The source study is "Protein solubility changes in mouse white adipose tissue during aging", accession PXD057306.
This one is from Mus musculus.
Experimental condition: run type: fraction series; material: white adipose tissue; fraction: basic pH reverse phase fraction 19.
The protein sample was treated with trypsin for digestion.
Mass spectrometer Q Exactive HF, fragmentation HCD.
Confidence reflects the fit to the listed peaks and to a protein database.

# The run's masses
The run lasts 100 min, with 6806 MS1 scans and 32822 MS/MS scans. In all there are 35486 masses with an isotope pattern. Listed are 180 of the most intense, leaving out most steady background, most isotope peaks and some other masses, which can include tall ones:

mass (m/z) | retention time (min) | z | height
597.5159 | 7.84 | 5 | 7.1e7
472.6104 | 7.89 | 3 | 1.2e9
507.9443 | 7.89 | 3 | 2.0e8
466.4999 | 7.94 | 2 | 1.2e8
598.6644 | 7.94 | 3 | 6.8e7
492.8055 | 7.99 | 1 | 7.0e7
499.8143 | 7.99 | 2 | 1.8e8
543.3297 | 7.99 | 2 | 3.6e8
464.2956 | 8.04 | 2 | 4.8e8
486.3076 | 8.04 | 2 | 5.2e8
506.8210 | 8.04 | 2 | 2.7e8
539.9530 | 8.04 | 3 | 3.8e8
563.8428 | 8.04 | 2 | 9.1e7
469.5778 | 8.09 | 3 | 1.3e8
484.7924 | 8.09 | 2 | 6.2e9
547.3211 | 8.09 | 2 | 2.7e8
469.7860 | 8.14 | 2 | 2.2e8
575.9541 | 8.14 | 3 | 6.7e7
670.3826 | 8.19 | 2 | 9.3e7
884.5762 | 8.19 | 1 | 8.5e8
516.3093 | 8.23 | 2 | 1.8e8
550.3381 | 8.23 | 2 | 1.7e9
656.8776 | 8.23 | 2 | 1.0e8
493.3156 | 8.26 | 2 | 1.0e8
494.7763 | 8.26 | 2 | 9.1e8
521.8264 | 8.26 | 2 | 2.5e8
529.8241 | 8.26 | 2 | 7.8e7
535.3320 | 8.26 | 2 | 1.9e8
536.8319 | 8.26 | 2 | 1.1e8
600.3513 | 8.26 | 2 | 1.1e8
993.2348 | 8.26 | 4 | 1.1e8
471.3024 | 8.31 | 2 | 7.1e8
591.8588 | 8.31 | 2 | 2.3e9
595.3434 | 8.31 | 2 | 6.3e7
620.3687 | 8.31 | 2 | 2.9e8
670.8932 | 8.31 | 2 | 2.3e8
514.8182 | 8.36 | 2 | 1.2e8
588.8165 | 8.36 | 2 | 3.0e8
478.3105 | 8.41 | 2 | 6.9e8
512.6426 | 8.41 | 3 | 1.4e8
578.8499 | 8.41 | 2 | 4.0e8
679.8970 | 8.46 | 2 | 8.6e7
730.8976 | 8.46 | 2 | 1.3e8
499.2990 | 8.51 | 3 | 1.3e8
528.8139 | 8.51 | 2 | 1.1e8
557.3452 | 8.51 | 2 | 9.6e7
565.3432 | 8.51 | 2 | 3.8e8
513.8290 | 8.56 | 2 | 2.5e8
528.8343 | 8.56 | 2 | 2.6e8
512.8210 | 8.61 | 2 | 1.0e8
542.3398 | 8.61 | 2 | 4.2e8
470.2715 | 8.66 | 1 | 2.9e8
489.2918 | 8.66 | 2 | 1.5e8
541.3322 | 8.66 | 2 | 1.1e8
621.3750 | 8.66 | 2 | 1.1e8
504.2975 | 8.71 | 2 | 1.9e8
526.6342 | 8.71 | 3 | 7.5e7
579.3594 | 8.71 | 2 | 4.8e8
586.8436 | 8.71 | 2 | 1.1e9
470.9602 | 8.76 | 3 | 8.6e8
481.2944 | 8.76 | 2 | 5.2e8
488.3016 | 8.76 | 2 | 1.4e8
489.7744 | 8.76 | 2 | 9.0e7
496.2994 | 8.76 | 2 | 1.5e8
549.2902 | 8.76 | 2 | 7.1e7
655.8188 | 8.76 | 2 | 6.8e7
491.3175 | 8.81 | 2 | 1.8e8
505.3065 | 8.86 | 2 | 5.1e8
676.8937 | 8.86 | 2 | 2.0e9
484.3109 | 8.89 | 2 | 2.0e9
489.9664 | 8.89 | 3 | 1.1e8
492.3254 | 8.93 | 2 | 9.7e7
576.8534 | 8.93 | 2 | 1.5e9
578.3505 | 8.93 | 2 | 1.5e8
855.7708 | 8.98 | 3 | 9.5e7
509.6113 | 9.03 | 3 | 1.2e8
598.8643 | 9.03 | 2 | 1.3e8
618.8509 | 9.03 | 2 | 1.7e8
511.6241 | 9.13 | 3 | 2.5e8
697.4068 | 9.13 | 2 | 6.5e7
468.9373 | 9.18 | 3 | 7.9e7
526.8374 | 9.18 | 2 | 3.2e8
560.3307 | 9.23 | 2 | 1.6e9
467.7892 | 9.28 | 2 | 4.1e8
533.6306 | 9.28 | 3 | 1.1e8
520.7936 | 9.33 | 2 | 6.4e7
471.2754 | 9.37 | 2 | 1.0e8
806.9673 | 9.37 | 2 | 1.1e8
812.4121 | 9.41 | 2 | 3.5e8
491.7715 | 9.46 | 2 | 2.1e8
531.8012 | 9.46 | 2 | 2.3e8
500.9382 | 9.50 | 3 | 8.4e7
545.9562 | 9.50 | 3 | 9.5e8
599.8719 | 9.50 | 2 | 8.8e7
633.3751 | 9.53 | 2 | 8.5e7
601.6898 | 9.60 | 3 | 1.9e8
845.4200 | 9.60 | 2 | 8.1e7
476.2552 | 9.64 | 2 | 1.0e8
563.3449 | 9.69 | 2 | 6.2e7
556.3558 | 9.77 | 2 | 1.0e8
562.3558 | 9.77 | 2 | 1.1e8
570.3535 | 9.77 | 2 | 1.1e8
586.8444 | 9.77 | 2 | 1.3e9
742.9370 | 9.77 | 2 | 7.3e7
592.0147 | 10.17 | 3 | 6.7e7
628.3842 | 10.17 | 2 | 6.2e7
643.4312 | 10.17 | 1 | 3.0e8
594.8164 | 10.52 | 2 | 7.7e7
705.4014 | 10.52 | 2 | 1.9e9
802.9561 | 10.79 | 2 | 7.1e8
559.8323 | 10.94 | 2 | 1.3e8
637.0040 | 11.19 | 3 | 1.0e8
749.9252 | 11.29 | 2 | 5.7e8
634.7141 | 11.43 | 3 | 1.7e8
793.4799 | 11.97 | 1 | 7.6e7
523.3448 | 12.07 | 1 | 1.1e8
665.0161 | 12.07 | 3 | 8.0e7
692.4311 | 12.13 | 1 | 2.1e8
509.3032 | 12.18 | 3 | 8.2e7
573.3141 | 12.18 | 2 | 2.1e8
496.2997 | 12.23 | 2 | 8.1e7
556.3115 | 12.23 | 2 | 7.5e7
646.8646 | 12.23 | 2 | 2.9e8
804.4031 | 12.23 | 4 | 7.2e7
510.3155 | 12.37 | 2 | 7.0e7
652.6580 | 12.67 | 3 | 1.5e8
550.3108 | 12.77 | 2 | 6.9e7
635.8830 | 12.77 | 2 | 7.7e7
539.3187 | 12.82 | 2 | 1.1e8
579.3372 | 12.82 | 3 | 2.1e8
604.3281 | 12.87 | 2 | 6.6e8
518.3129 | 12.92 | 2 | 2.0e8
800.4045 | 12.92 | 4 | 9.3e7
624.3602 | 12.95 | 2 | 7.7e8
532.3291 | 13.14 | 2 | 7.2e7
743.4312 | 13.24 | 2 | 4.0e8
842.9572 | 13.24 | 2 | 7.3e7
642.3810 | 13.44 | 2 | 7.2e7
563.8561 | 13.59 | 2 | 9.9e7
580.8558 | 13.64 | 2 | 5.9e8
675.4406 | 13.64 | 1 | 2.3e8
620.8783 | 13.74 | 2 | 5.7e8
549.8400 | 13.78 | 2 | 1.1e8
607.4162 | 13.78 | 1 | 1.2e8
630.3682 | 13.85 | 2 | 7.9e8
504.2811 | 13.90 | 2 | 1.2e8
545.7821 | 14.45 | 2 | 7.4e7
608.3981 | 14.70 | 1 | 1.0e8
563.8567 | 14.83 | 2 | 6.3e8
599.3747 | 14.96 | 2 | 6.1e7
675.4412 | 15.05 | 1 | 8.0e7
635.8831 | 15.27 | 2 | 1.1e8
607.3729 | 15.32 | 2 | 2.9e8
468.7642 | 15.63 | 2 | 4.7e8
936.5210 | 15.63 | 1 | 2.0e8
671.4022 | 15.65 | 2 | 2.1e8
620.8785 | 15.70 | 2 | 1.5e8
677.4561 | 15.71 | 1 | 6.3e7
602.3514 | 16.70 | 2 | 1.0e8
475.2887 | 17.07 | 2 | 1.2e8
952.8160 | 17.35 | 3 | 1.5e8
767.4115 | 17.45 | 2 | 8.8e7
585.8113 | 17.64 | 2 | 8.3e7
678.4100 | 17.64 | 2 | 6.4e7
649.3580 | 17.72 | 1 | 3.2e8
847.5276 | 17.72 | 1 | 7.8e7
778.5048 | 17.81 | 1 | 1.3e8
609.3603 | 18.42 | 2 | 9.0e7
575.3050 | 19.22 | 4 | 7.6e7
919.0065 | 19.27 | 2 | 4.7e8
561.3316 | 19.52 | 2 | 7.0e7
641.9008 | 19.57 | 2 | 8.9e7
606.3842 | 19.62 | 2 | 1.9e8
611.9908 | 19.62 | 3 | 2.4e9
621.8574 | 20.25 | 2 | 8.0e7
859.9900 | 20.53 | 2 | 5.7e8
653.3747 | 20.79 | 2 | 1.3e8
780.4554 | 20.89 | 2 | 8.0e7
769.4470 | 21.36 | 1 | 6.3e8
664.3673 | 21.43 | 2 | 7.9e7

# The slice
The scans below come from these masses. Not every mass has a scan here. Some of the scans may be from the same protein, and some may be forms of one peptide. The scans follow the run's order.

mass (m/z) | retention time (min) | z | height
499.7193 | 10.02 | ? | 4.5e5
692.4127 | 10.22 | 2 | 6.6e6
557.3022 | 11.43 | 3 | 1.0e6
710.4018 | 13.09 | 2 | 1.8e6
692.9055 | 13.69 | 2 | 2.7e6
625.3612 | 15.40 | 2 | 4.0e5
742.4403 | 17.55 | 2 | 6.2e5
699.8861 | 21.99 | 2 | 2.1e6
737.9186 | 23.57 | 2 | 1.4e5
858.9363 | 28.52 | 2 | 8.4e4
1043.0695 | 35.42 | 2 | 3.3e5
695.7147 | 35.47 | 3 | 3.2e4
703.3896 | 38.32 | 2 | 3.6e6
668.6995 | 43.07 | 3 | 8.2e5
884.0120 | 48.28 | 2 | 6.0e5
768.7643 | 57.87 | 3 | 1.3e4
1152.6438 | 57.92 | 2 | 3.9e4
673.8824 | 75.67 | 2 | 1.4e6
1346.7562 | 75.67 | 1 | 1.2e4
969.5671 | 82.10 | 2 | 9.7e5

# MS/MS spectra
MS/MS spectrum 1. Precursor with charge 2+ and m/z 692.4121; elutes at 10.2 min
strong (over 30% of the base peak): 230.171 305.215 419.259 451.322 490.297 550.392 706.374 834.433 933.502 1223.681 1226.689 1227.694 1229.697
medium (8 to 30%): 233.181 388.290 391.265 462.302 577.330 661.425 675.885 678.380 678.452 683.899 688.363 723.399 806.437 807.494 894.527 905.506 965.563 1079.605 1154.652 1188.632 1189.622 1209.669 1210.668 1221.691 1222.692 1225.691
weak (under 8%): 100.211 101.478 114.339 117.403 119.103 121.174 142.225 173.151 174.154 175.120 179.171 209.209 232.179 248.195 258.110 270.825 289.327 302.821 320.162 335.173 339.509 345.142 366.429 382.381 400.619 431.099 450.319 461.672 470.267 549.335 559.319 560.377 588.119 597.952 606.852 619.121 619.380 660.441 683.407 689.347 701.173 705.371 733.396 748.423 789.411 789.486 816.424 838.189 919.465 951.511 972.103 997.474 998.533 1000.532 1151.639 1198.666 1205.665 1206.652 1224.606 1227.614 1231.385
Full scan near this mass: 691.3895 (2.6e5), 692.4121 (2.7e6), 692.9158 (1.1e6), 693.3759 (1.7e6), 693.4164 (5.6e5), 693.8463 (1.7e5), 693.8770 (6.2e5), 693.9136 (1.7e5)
ID: (tmtpro)-NASEQVK(tmtpro) [99%]
From: Ketohexokinase (Khk, E9Q1Q9)
Fragment annotation: 258.110 = int. EQ, 305.215 = cleaved tag, 345.142 = int. SEQ, 391.265 = a1, 419.259 = b1, 451.322 = y1, 462.302 = a2, 490.297 = b2, 549.335 = a3, 550.392 = y2, 559.319 = b3-H2O, 577.330 = b3, 660.441 = y3-H2O, 661.425 = y3-NH3, 678.380 = a4, 678.452 = y3, 683.407 = precursor-H2O++, 683.899 = precursor-NH3++, 688.363 = b4-H2O, 689.347 = b4-NH3, 706.374 = b4, 789.486 = y4-H2O, 806.437 = a5, 807.494 = y4, 816.424 = b5-H2O, 834.433 = b5, 894.527 = y5, 905.506 = a6, 933.502 = b6, 965.563 = y6

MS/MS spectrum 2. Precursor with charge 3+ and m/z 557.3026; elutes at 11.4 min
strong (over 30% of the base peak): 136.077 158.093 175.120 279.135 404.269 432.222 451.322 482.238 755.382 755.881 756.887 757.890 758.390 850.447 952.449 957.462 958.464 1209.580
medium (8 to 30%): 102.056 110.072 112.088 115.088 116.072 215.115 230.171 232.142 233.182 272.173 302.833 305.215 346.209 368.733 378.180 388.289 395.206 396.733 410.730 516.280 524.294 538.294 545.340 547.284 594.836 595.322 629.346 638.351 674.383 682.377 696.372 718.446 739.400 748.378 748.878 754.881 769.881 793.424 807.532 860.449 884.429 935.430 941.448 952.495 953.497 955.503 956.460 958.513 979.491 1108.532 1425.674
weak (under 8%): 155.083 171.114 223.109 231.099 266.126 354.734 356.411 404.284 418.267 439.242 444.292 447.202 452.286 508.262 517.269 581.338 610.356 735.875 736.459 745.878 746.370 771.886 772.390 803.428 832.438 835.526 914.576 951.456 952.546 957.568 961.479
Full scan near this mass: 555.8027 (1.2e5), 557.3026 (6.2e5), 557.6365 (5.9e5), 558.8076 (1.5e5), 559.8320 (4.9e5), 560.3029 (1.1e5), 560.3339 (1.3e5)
ID: (tmtpro)-RTEEGPTLSYGR [99%]
From: Matrin-3 (Matr3, Q8K310)
Fragment annotation: 102.056 = imm E, 112.088 = imm R-NH3, 136.077 = imm Y, 158.093 = y1-NH3, 175.120 = y1, 215.115 = y2-NH3, 232.142 = y2, 305.215 = cleaved tag, 346.209 = b3++, 378.180 = y3-NH3, 395.206 = y3, 410.730 = b4++, 439.242 = b5++, 482.238 = y4, 538.294 = b7++, 545.340 = b2-NH3, 594.836 = b8++, 595.322 = y5, 629.346 = b9-H2O++, 638.351 = b9++, 674.383 = b3-NH3, 696.372 = y6, 793.424 = y7, 803.428 = b4-NH3, 832.438 = y8-H2O, 850.447 = y8, 860.449 = b5-NH3, 961.479 = y9-H2O, 979.491 = y9, 1108.532 = y10, 1209.580 = y11

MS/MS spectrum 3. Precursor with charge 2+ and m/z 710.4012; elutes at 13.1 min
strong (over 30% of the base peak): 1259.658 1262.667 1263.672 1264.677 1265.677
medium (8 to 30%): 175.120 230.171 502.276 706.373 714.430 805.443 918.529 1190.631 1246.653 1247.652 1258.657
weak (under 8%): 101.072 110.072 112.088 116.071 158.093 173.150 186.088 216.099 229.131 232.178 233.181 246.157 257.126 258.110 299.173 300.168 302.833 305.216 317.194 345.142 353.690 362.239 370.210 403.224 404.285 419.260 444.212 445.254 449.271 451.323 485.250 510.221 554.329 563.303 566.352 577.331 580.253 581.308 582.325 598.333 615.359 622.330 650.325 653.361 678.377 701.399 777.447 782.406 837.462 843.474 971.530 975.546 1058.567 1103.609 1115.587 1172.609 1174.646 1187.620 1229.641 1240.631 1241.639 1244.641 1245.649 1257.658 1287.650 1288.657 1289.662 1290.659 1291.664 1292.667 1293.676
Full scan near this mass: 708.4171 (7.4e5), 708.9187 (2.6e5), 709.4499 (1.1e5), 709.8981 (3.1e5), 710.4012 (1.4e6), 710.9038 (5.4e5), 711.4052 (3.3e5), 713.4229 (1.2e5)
ID: (tmtpro)-GSQEVLGQAAR [99%]
From: Man(5)GlcNAc(2)-PP-dolichol translocation protein RFT1 (Rft1, Q8C3B8)
Fragment annotation: 101.072 = imm Q, 112.088 = imm R-NH3, 158.093 = y1-NH3, 175.120 = y1, 229.131 = y2-NH3, 246.157 = y2, 257.126 = int. GQA, 299.173 = int. LGQ, 300.168 = y3-NH3, 305.216 = cleaved tag, 317.194 = y3, 345.142 = int. SQE, 362.239 = b1, 370.210 = int. LGQA, 444.212 = int. SQEV, 445.254 = y4, 449.271 = b2, 485.250 = y5-NH3, 502.276 = y5, 577.331 = b3, 598.333 = y6-NH3, 615.359 = y6, 678.377 = a4, 701.399 = precursor-H2O++, 706.373 = b4, 714.430 = y7, 777.447 = a5, 805.443 = b5, 843.474 = y8, 918.529 = b6, 971.530 = y9, 975.546 = b7, 1058.567 = y10, 1103.609 = b8, 1174.646 = b9

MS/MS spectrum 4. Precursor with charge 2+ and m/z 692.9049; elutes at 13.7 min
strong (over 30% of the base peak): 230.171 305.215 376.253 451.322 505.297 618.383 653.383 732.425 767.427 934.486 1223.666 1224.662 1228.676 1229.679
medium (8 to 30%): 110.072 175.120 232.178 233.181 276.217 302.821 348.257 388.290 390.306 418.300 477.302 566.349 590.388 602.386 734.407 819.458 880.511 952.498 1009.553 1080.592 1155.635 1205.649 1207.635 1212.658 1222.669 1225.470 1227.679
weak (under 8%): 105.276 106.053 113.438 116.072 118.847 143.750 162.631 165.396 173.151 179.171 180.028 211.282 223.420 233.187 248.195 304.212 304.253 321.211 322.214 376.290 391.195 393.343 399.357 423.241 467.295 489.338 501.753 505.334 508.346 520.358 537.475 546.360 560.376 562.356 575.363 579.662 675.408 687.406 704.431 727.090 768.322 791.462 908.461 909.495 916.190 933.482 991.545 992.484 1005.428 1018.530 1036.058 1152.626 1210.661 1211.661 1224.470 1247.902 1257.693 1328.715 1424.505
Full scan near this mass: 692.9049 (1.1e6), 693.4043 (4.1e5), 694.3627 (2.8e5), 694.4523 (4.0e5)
ID: (tmtpro)-AELNSDK(tmtpro) [99%]
From: AP-1 complex subunit beta-1 (Ap1b1, O35643)
Fragment annotation: 305.215 = cleaved tag, 348.257 = a1, 376.253 = b1, 451.322 = y1, 477.302 = a2, 505.297 = b2, 566.349 = y2, 590.388 = a3, 618.383 = b3, 653.383 = y3, 704.431 = a4, 732.425 = b4, 767.427 = y4, 791.462 = a5, 819.458 = b5, 880.511 = y5, 934.486 = b6, 991.545 = y6-H2O, 1009.553 = y6

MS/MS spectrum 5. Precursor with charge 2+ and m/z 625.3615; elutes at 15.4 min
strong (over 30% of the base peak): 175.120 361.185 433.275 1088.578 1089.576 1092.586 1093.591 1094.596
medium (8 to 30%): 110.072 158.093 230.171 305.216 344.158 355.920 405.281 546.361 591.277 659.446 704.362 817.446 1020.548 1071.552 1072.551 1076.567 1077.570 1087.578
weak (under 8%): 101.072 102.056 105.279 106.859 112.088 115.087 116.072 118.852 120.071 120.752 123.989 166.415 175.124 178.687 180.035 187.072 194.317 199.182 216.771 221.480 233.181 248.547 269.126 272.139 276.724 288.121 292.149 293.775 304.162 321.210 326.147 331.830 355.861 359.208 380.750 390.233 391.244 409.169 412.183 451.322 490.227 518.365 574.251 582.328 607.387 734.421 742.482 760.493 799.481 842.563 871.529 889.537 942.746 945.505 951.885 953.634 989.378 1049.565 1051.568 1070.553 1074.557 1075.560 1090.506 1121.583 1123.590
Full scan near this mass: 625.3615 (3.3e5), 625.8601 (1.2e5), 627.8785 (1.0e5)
ID: (tmtpro)-QILTEGER [99%]
From: Man(5)GlcNAc(2)-PP-dolichol translocation protein RFT1 (Rft1, Q8C3B8)
Fragment annotation: 101.072 = imm Q, 102.056 = imm E, 112.088 = imm R-NH3, 158.093 = y1-NH3, 175.120 = y1, 288.121 = int. TEG, 304.162 = y2, 305.216 = cleaved tag, 344.158 = y3-NH3, 361.185 = y3, 405.281 = a1, 433.275 = b1, 490.227 = y4, 518.365 = a2, 546.361 = b2, 574.251 = y5-NH3, 591.277 = y5, 659.446 = b3, 704.362 = y6, 742.482 = b4-H2O, 760.493 = b4, 817.446 = y7, 871.529 = b5-H2O, 889.537 = b5

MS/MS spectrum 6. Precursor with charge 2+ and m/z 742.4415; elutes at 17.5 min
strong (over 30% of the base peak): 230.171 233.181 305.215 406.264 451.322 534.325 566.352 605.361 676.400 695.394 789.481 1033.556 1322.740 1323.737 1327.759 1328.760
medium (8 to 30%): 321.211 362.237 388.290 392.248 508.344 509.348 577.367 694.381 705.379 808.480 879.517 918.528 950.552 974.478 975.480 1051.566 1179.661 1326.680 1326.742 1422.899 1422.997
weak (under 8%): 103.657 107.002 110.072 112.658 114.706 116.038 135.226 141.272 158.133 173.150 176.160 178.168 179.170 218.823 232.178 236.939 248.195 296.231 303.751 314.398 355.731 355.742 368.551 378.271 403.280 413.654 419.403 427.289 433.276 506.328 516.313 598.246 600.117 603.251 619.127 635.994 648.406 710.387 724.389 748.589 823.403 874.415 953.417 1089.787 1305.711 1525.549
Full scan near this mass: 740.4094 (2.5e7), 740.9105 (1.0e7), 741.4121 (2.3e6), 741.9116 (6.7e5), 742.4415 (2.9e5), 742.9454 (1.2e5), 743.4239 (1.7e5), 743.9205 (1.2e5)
ID: (tmtpro)-TQAALEDK(tmtpro) [99%]
From: Actin filament-associated protein 1 (Afap1, Q80YS6)
Fragment annotation: 305.215 = cleaved tag, 378.271 = a1, 406.264 = b1, 451.322 = y1, 506.328 = a2, 516.313 = b2-H2O, 534.325 = b2, 566.352 = y2, 577.367 = a3, 605.361 = b3, 648.406 = a4, 676.400 = b4, 695.394 = y3, 789.481 = b5, 808.480 = y4, 879.517 = y5, 918.528 = b6, 950.552 = y6, 1033.556 = b7

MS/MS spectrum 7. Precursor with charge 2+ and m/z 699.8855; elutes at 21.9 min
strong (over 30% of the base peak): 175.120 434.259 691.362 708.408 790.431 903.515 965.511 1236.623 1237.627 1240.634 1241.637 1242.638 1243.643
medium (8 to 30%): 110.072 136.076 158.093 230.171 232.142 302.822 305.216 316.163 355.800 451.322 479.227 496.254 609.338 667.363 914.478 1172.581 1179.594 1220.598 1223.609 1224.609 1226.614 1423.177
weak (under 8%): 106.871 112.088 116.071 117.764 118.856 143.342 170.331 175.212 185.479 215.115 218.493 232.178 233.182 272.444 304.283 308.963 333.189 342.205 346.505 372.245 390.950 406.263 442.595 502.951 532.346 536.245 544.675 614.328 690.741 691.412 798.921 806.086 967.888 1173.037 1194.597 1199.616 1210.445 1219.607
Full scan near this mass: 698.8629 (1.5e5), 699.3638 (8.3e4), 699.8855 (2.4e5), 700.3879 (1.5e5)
ID: (tmtpro)-EGAEVLYTGR [99%]
From: Glutathione hydrolase 5 proenzyme (Ggt5, Q9Z2A9)
Fragment annotation: 112.088 = imm R-NH3, 136.076 = imm Y, 158.093 = y1-NH3, 175.120 = y1, 215.115 = y2-NH3, 232.142 = y2, 305.216 = cleaved tag, 316.163 = y3-NH3, 333.189 = y3, 342.205 = int. EVL, 406.263 = a1, 434.259 = b1, 479.227 = y4-NH3, 496.254 = y4, 609.338 = y5, 691.362 = b4, 708.408 = y6, 790.431 = b5, 903.515 = b6, 965.511 = y9

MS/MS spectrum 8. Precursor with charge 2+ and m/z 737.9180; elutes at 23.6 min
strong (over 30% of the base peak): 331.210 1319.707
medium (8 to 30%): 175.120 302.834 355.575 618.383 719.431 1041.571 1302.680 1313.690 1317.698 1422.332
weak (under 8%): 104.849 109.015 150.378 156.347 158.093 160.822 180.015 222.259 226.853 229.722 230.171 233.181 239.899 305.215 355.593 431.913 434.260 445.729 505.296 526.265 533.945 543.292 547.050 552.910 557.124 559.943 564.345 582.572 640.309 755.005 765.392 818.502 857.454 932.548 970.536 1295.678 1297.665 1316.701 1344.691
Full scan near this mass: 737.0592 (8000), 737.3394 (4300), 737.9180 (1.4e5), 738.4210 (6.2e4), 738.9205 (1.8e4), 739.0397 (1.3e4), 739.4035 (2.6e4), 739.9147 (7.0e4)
ID: (tmtpro)-EALTVNPDGVR [99%]
From: Tetratricopeptide repeat protein 7A (Ttc7a, Q8BGB2)
Fragment annotation: 158.093 = y1-NH3, 175.120 = y1, 305.215 = cleaved tag, 331.210 = y3, 434.260 = b1, 505.296 = b2, 526.265 = y5-NH3, 543.292 = y5, 618.383 = b3, 640.309 = y6-NH3, 719.431 = b4, 818.502 = b5, 857.454 = y8, 932.548 = b6, 970.536 = y9, 1041.571 = y10

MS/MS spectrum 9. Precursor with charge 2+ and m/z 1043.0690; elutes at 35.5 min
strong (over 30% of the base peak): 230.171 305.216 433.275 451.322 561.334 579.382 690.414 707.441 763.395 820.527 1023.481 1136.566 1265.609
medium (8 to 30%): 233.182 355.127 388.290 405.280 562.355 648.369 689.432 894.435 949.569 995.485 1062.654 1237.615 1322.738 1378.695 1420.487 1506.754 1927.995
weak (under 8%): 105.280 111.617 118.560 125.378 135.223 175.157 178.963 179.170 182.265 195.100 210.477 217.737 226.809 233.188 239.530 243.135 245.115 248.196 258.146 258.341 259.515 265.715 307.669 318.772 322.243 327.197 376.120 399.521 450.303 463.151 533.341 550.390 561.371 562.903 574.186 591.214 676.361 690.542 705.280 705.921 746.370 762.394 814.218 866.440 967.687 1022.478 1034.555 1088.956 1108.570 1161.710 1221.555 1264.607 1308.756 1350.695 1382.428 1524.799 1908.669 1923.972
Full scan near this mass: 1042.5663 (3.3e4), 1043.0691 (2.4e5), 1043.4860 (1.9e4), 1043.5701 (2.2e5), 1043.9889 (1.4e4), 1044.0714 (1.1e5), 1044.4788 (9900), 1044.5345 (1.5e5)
ID: (tmtpro)-QQSDMELEIQQK(tmtpro) [99%]
From: Isoleucine--tRNA ligase, mitochondrial (Iars2, Q8BIJ6)
Fragment annotation: 243.135 = int. EL, 305.216 = cleaved tag, 376.120 = int. DME, 405.280 = a1, 433.275 = b1, 451.322 = y1, 463.151 = int. SDME, 533.341 = a2, 561.334 = b2, 561.371 = y2-H2O, 562.355 = y2-NH3, 579.382 = y2, 648.369 = b3, 689.432 = y3-H2O, 690.414 = y3-NH3, 707.441 = y3, 746.370 = b4-NH3, 763.395 = b4, 820.527 = y4, 866.440 = a5, 894.435 = b5, 949.569 = y5, 995.485 = a6, 1023.481 = b6, 1034.555 = precursor-NH3++, 1062.654 = y6, 1108.570 = a7, 1136.566 = b7, 1237.615 = a8, 1265.609 = b8, 1322.738 = y8, 1350.695 = a9, 1378.695 = b9, 1506.754 = b10, 1524.799 = y10

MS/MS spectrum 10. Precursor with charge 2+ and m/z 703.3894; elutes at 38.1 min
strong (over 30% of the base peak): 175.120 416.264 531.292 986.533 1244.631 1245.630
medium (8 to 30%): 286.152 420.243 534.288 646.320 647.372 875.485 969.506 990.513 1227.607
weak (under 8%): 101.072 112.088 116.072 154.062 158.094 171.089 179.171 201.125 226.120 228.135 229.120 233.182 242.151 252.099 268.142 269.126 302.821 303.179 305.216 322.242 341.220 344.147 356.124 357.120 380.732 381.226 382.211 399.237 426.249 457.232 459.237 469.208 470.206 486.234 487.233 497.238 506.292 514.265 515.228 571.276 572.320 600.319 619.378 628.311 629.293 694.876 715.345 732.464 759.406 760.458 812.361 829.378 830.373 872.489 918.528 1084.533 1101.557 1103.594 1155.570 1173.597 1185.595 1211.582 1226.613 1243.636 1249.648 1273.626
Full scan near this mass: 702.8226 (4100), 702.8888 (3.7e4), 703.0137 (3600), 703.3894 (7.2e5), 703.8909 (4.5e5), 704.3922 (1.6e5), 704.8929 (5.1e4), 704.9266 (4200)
ID: (tmtpro)-DNLIDDLQR [99%]
From: Desmin (Des, P31001)
Fragment annotation: 101.072 = imm Q, 112.088 = imm R-NH3, 158.094 = y1-NH3, 175.120 = y1, 201.125 = int. ID-CO, 228.135 = int. NL, 229.120 = int. ID, 242.151 = int. LQ, 286.152 = y2-NH3, 303.179 = y2, 305.216 = cleaved tag, 341.220 = int. NLI, 344.147 = int. IDD, 399.237 = y3-NH3, 416.264 = y3, 420.243 = b1, 457.232 = int. LIDD, 506.292 = a2, 514.265 = y4-NH3, 531.292 = y4, 534.288 = b2, 619.378 = a3, 628.311 = y5-H2O, 629.293 = y5-NH3, 646.320 = y5, 647.372 = b3, 694.876 = precursor-NH3++, 732.464 = a4, 759.406 = y6, 760.458 = b4, 872.489 = y7, 875.485 = b5, 969.506 = y8-NH3, 986.533 = y8, 990.513 = b6, 1103.594 = b7

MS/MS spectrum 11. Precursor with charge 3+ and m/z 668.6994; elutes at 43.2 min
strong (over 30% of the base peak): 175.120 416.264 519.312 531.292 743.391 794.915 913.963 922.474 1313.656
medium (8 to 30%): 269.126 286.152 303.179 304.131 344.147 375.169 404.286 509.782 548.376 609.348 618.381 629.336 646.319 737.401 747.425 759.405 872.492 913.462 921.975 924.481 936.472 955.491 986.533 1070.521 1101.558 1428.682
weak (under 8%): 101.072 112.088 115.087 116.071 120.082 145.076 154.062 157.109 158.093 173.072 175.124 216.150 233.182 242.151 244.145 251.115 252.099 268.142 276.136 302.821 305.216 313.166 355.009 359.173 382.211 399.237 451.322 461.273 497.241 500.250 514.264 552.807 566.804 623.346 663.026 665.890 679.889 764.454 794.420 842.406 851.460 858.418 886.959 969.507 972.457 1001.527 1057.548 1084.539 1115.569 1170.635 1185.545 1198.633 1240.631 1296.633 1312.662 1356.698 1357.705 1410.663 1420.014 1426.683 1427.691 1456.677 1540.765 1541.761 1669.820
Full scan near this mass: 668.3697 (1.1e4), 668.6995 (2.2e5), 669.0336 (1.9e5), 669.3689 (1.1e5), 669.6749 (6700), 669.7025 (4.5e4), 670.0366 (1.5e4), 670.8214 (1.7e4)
Relative to scan 10, this peptide measures about 598.31 Da heavier. Shared peaks include that scan's y1, y2, y3, y4, y5, y6, y7 and y8.
ID: (tmtpro)-VDVERDNLIDDLQR [99%]
From: Desmin (Des, P31001)
Fragment annotation: 101.072 = imm Q, 112.088 = imm R-NH3, 157.109 = y1-H2O, 158.093 = y1-NH3, 175.120 = y1, 242.151 = int. LQ, 286.152 = y2-NH3, 303.179 = y2, 305.216 = cleaved tag, 344.147 = int. DVE, 399.237 = y3-NH3, 404.286 = b1, 416.264 = y3, 500.250 = int. DVER, 509.782 = b6++, 514.264 = y4-NH3, 519.312 = b2, 531.292 = y4, 566.804 = b7++, 618.381 = b3, 623.346 = b8++, 629.336 = y10++, 646.319 = y5, 663.026 = precursor-NH3+++, 679.889 = b9++, 737.401 = b10++, 743.391 = y12++, 747.425 = b4, 759.405 = y6, 794.915 = b11++, 851.460 = b12++, 872.492 = y7, 969.507 = y8-NH3, 986.533 = y8, 1001.527 = b6-NH3, 1084.539 = y9-NH3, 1101.558 = y9, 1115.569 = b7-NH3, 1240.631 = y10-NH3

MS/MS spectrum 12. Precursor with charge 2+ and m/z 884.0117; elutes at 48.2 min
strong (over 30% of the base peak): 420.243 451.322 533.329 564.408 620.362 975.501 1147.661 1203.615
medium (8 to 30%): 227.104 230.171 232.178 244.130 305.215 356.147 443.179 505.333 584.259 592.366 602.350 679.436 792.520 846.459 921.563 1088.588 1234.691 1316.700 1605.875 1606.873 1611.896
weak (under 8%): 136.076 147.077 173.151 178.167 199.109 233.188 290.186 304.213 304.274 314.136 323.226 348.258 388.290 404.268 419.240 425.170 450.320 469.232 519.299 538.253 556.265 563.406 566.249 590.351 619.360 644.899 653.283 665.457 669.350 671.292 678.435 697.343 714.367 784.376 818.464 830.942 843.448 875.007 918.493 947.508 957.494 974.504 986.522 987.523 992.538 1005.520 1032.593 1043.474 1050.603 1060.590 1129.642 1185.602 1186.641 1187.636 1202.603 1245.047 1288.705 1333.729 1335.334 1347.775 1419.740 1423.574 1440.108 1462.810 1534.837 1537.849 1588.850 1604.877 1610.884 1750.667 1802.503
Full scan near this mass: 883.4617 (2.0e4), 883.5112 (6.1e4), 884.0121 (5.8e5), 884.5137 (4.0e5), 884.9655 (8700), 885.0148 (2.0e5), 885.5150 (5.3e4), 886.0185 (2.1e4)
ID: (tmtpro)-DISPEEIDLK(tmtpro) [99%]
From: Sorbin and SH3 domain containing 1 (Sorbs1, A0A286YCI8)
Fragment annotation: 199.109 = int. PE-CO, 227.104 = int. PE, 305.215 = cleaved tag, 314.136 = int. SPE, 356.147 = int. PEE, 420.243 = b1, 443.179 = int. SPEE, 451.322 = y1, 469.232 = int. PEEI, 505.333 = a2, 533.329 = b2, 564.408 = y2, 584.259 = int. PEEID, 592.366 = a3, 602.350 = b3-H2O, 620.362 = b3, 679.436 = y3, 697.343 = int. PEEIDL, 792.520 = y4, 818.464 = a5, 846.459 = b5, 875.007 = precursor-H2O++, 921.563 = y5, 947.508 = a6, 957.494 = b6-H2O, 975.501 = b6, 1032.593 = y6-H2O, 1050.603 = y6, 1060.590 = a7, 1088.588 = b7, 1129.642 = y7-H2O, 1147.661 = y7, 1185.602 = b8-H2O, 1203.615 = b8, 1234.691 = y8, 1288.705 = a9, 1316.700 = b9, 1347.775 = y9

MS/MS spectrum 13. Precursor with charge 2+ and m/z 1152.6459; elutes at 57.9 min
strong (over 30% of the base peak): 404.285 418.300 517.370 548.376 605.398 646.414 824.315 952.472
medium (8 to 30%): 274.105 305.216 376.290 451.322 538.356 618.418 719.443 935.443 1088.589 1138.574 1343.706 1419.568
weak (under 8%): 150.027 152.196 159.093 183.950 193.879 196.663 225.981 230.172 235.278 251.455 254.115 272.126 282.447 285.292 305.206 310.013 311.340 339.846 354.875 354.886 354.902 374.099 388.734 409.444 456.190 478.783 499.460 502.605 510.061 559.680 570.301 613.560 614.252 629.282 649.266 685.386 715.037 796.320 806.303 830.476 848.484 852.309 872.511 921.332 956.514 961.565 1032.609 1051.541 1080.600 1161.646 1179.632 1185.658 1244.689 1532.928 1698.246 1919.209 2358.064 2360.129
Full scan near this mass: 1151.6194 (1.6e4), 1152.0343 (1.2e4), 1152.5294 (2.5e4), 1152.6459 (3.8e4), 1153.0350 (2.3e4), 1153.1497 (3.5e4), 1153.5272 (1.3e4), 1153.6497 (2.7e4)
ID: (tmtpro)-VLEPEAAEEALENGPK(tmtpro) [99%]
From: Golgi resident protein GCP60 (Acbd3, Q8BMP6)
Fragment annotation: 254.115 = int. EAA-H2O, 272.126 = int. EAA, 305.216 = cleaved tag, 376.290 = a1, 404.285 = b1, 451.322 = y1, 517.370 = b2, 548.376 = y2, 605.398 = y3, 618.418 = a3, 646.414 = b3, 719.443 = y4, 830.476 = y5-H2O, 848.484 = y5, 872.511 = b5, 961.565 = y6, 1032.609 = y7, 1161.646 = y8, 1343.706 = b10

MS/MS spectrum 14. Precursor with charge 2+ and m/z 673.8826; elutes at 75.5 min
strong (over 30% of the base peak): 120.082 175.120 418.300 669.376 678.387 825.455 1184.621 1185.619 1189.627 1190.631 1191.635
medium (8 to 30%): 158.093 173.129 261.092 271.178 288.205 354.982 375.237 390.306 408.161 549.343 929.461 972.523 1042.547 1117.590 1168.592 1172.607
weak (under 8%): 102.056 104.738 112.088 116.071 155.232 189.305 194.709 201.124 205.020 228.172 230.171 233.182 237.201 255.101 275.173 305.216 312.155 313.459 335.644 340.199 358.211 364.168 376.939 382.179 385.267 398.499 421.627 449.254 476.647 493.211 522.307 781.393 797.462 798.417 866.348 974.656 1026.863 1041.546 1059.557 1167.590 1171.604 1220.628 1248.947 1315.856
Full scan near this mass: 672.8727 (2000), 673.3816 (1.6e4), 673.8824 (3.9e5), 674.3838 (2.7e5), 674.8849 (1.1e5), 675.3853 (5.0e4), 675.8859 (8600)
ID: (tmtpro)-IMEFFSLR [99%]
From: 11-beta-hydroxysteroid dehydrogenase 1 (Hsd11b1, P50172)
Fragment annotation: 102.056 = imm E, 112.088 = imm R-NH3, 120.082 = imm F, 158.093 = y1-NH3, 173.129 = int. SL-CO, 175.120 = y1, 201.124 = int. SL, 261.092 = int. ME, 271.178 = y2-NH3, 288.205 = y2, 305.216 = cleaved tag, 358.211 = y3-NH3, 364.168 = int. FFS-H2O, 375.237 = y3, 382.179 = int. FFS, 390.306 = a1, 408.161 = int. MEF, 418.300 = b1, 522.307 = y4, 549.343 = b2, 669.376 = y5, 678.387 = b3, 781.393 = y6-NH3, 797.462 = a4, 798.417 = y6, 825.455 = b4, 929.461 = y7, 972.523 = b5, 1041.546 = b6-H2O, 1059.557 = b6

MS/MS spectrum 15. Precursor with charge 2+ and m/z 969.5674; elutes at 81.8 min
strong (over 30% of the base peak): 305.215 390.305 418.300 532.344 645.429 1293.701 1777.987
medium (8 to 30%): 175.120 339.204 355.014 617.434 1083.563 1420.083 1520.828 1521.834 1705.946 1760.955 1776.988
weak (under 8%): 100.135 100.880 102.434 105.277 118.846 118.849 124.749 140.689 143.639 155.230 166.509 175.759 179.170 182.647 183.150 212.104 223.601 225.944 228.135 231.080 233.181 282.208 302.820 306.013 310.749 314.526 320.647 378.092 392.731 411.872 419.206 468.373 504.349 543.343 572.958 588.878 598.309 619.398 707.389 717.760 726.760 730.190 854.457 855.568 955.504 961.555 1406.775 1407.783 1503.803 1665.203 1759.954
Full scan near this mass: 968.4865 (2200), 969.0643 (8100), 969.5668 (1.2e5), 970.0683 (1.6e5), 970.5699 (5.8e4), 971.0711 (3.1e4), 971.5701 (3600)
ID: (tmtpro)-INLPIQTFSALNFR [99%]
From: Desmin (Des, P31001)
Fragment annotation: 175.120 = y1, 228.135 = int. NL, 305.215 = cleaved tag, 339.204 = int. PIQ, 390.305 = a1, 418.300 = b1, 419.206 = y3-NH3, 504.349 = a2, 532.344 = b2, 617.434 = a3, 645.429 = b3, 707.389 = y6, 854.457 = y7, 855.568 = b5, 955.504 = y8, 1083.563 = y9, 1293.701 = y11, 1406.775 = y12, 1407.783 = y12 M+1, 1503.803 = y13-NH3, 1520.828 = y13, 1521.834 = y13 M+1

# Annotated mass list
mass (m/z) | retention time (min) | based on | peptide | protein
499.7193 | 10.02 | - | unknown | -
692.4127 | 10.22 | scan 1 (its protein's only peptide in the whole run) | (tmtpro)-NASEQVK(tmtpro) | Khk (rests on one peptide)
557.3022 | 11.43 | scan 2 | (tmtpro)-RTEEGPTLSYGR | Matr3
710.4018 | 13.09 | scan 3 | (tmtpro)-GSQEVLGQAAR | Rft1
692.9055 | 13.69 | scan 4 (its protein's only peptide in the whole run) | (tmtpro)-AELNSDK(tmtpro) | Ap1b1 (rests on one peptide)
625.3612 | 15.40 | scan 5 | (tmtpro)-QILTEGER | Rft1
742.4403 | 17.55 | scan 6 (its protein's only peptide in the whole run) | (tmtpro)-TQAALEDK(tmtpro) | Afap1 (rests on one peptide)
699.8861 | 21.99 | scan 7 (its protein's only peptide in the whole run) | (tmtpro)-EGAEVLYTGR | Ggt5 (rests on one peptide)
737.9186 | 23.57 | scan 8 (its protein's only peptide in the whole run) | (tmtpro)-EALTVNPDGVR | Ttc7a (rests on one peptide)
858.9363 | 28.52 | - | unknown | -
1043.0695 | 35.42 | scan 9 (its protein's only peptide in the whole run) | (tmtpro)-QQSDMELEIQQK(tmtpro) | Iars2 (rests on one peptide)
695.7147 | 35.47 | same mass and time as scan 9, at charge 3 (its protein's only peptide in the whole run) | (tmtpro)-QQSDMELEIQQK(tmtpro) | Iars2 (rests on one peptide)
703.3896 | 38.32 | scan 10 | (tmtpro)-DNLIDDLQR | Des
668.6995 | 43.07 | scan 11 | (tmtpro)-VDVERDNLIDDLQR | Des
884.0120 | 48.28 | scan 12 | (tmtpro)-DISPEEIDLK(tmtpro) | Sorbs1
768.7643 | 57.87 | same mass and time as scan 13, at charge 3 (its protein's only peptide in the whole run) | (tmtpro)-VLEPEAAEEALENGPK(tmtpro) | Acbd3 (rests on one peptide)
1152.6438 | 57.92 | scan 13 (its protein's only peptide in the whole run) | (tmtpro)-VLEPEAAEEALENGPK(tmtpro) | Acbd3 (rests on one peptide)
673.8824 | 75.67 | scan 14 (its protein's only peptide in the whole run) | (tmtpro)-IMEFFSLR | Hsd11b1 (rests on one peptide)
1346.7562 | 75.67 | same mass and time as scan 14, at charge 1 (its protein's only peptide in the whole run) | (tmtpro)-IMEFFSLR | Hsd11b1 (rests on one peptide)
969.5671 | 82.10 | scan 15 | (tmtpro)-INLPIQTFSALNFR | Des

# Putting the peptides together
- Scans 3 and 5: 2 peptides of Man(5)GlcNAc(2)-PP-dolichol translocation protein RFT1 (Rft1, Q8C3B8). These scans cover residues 2-12 and 254-261 of its 541 residues.
- Scans 10, 11 and 15: 3 peptides of Desmin (Des, P31001). These scans cover residues 175-188 and 415-428 of its 469 residues.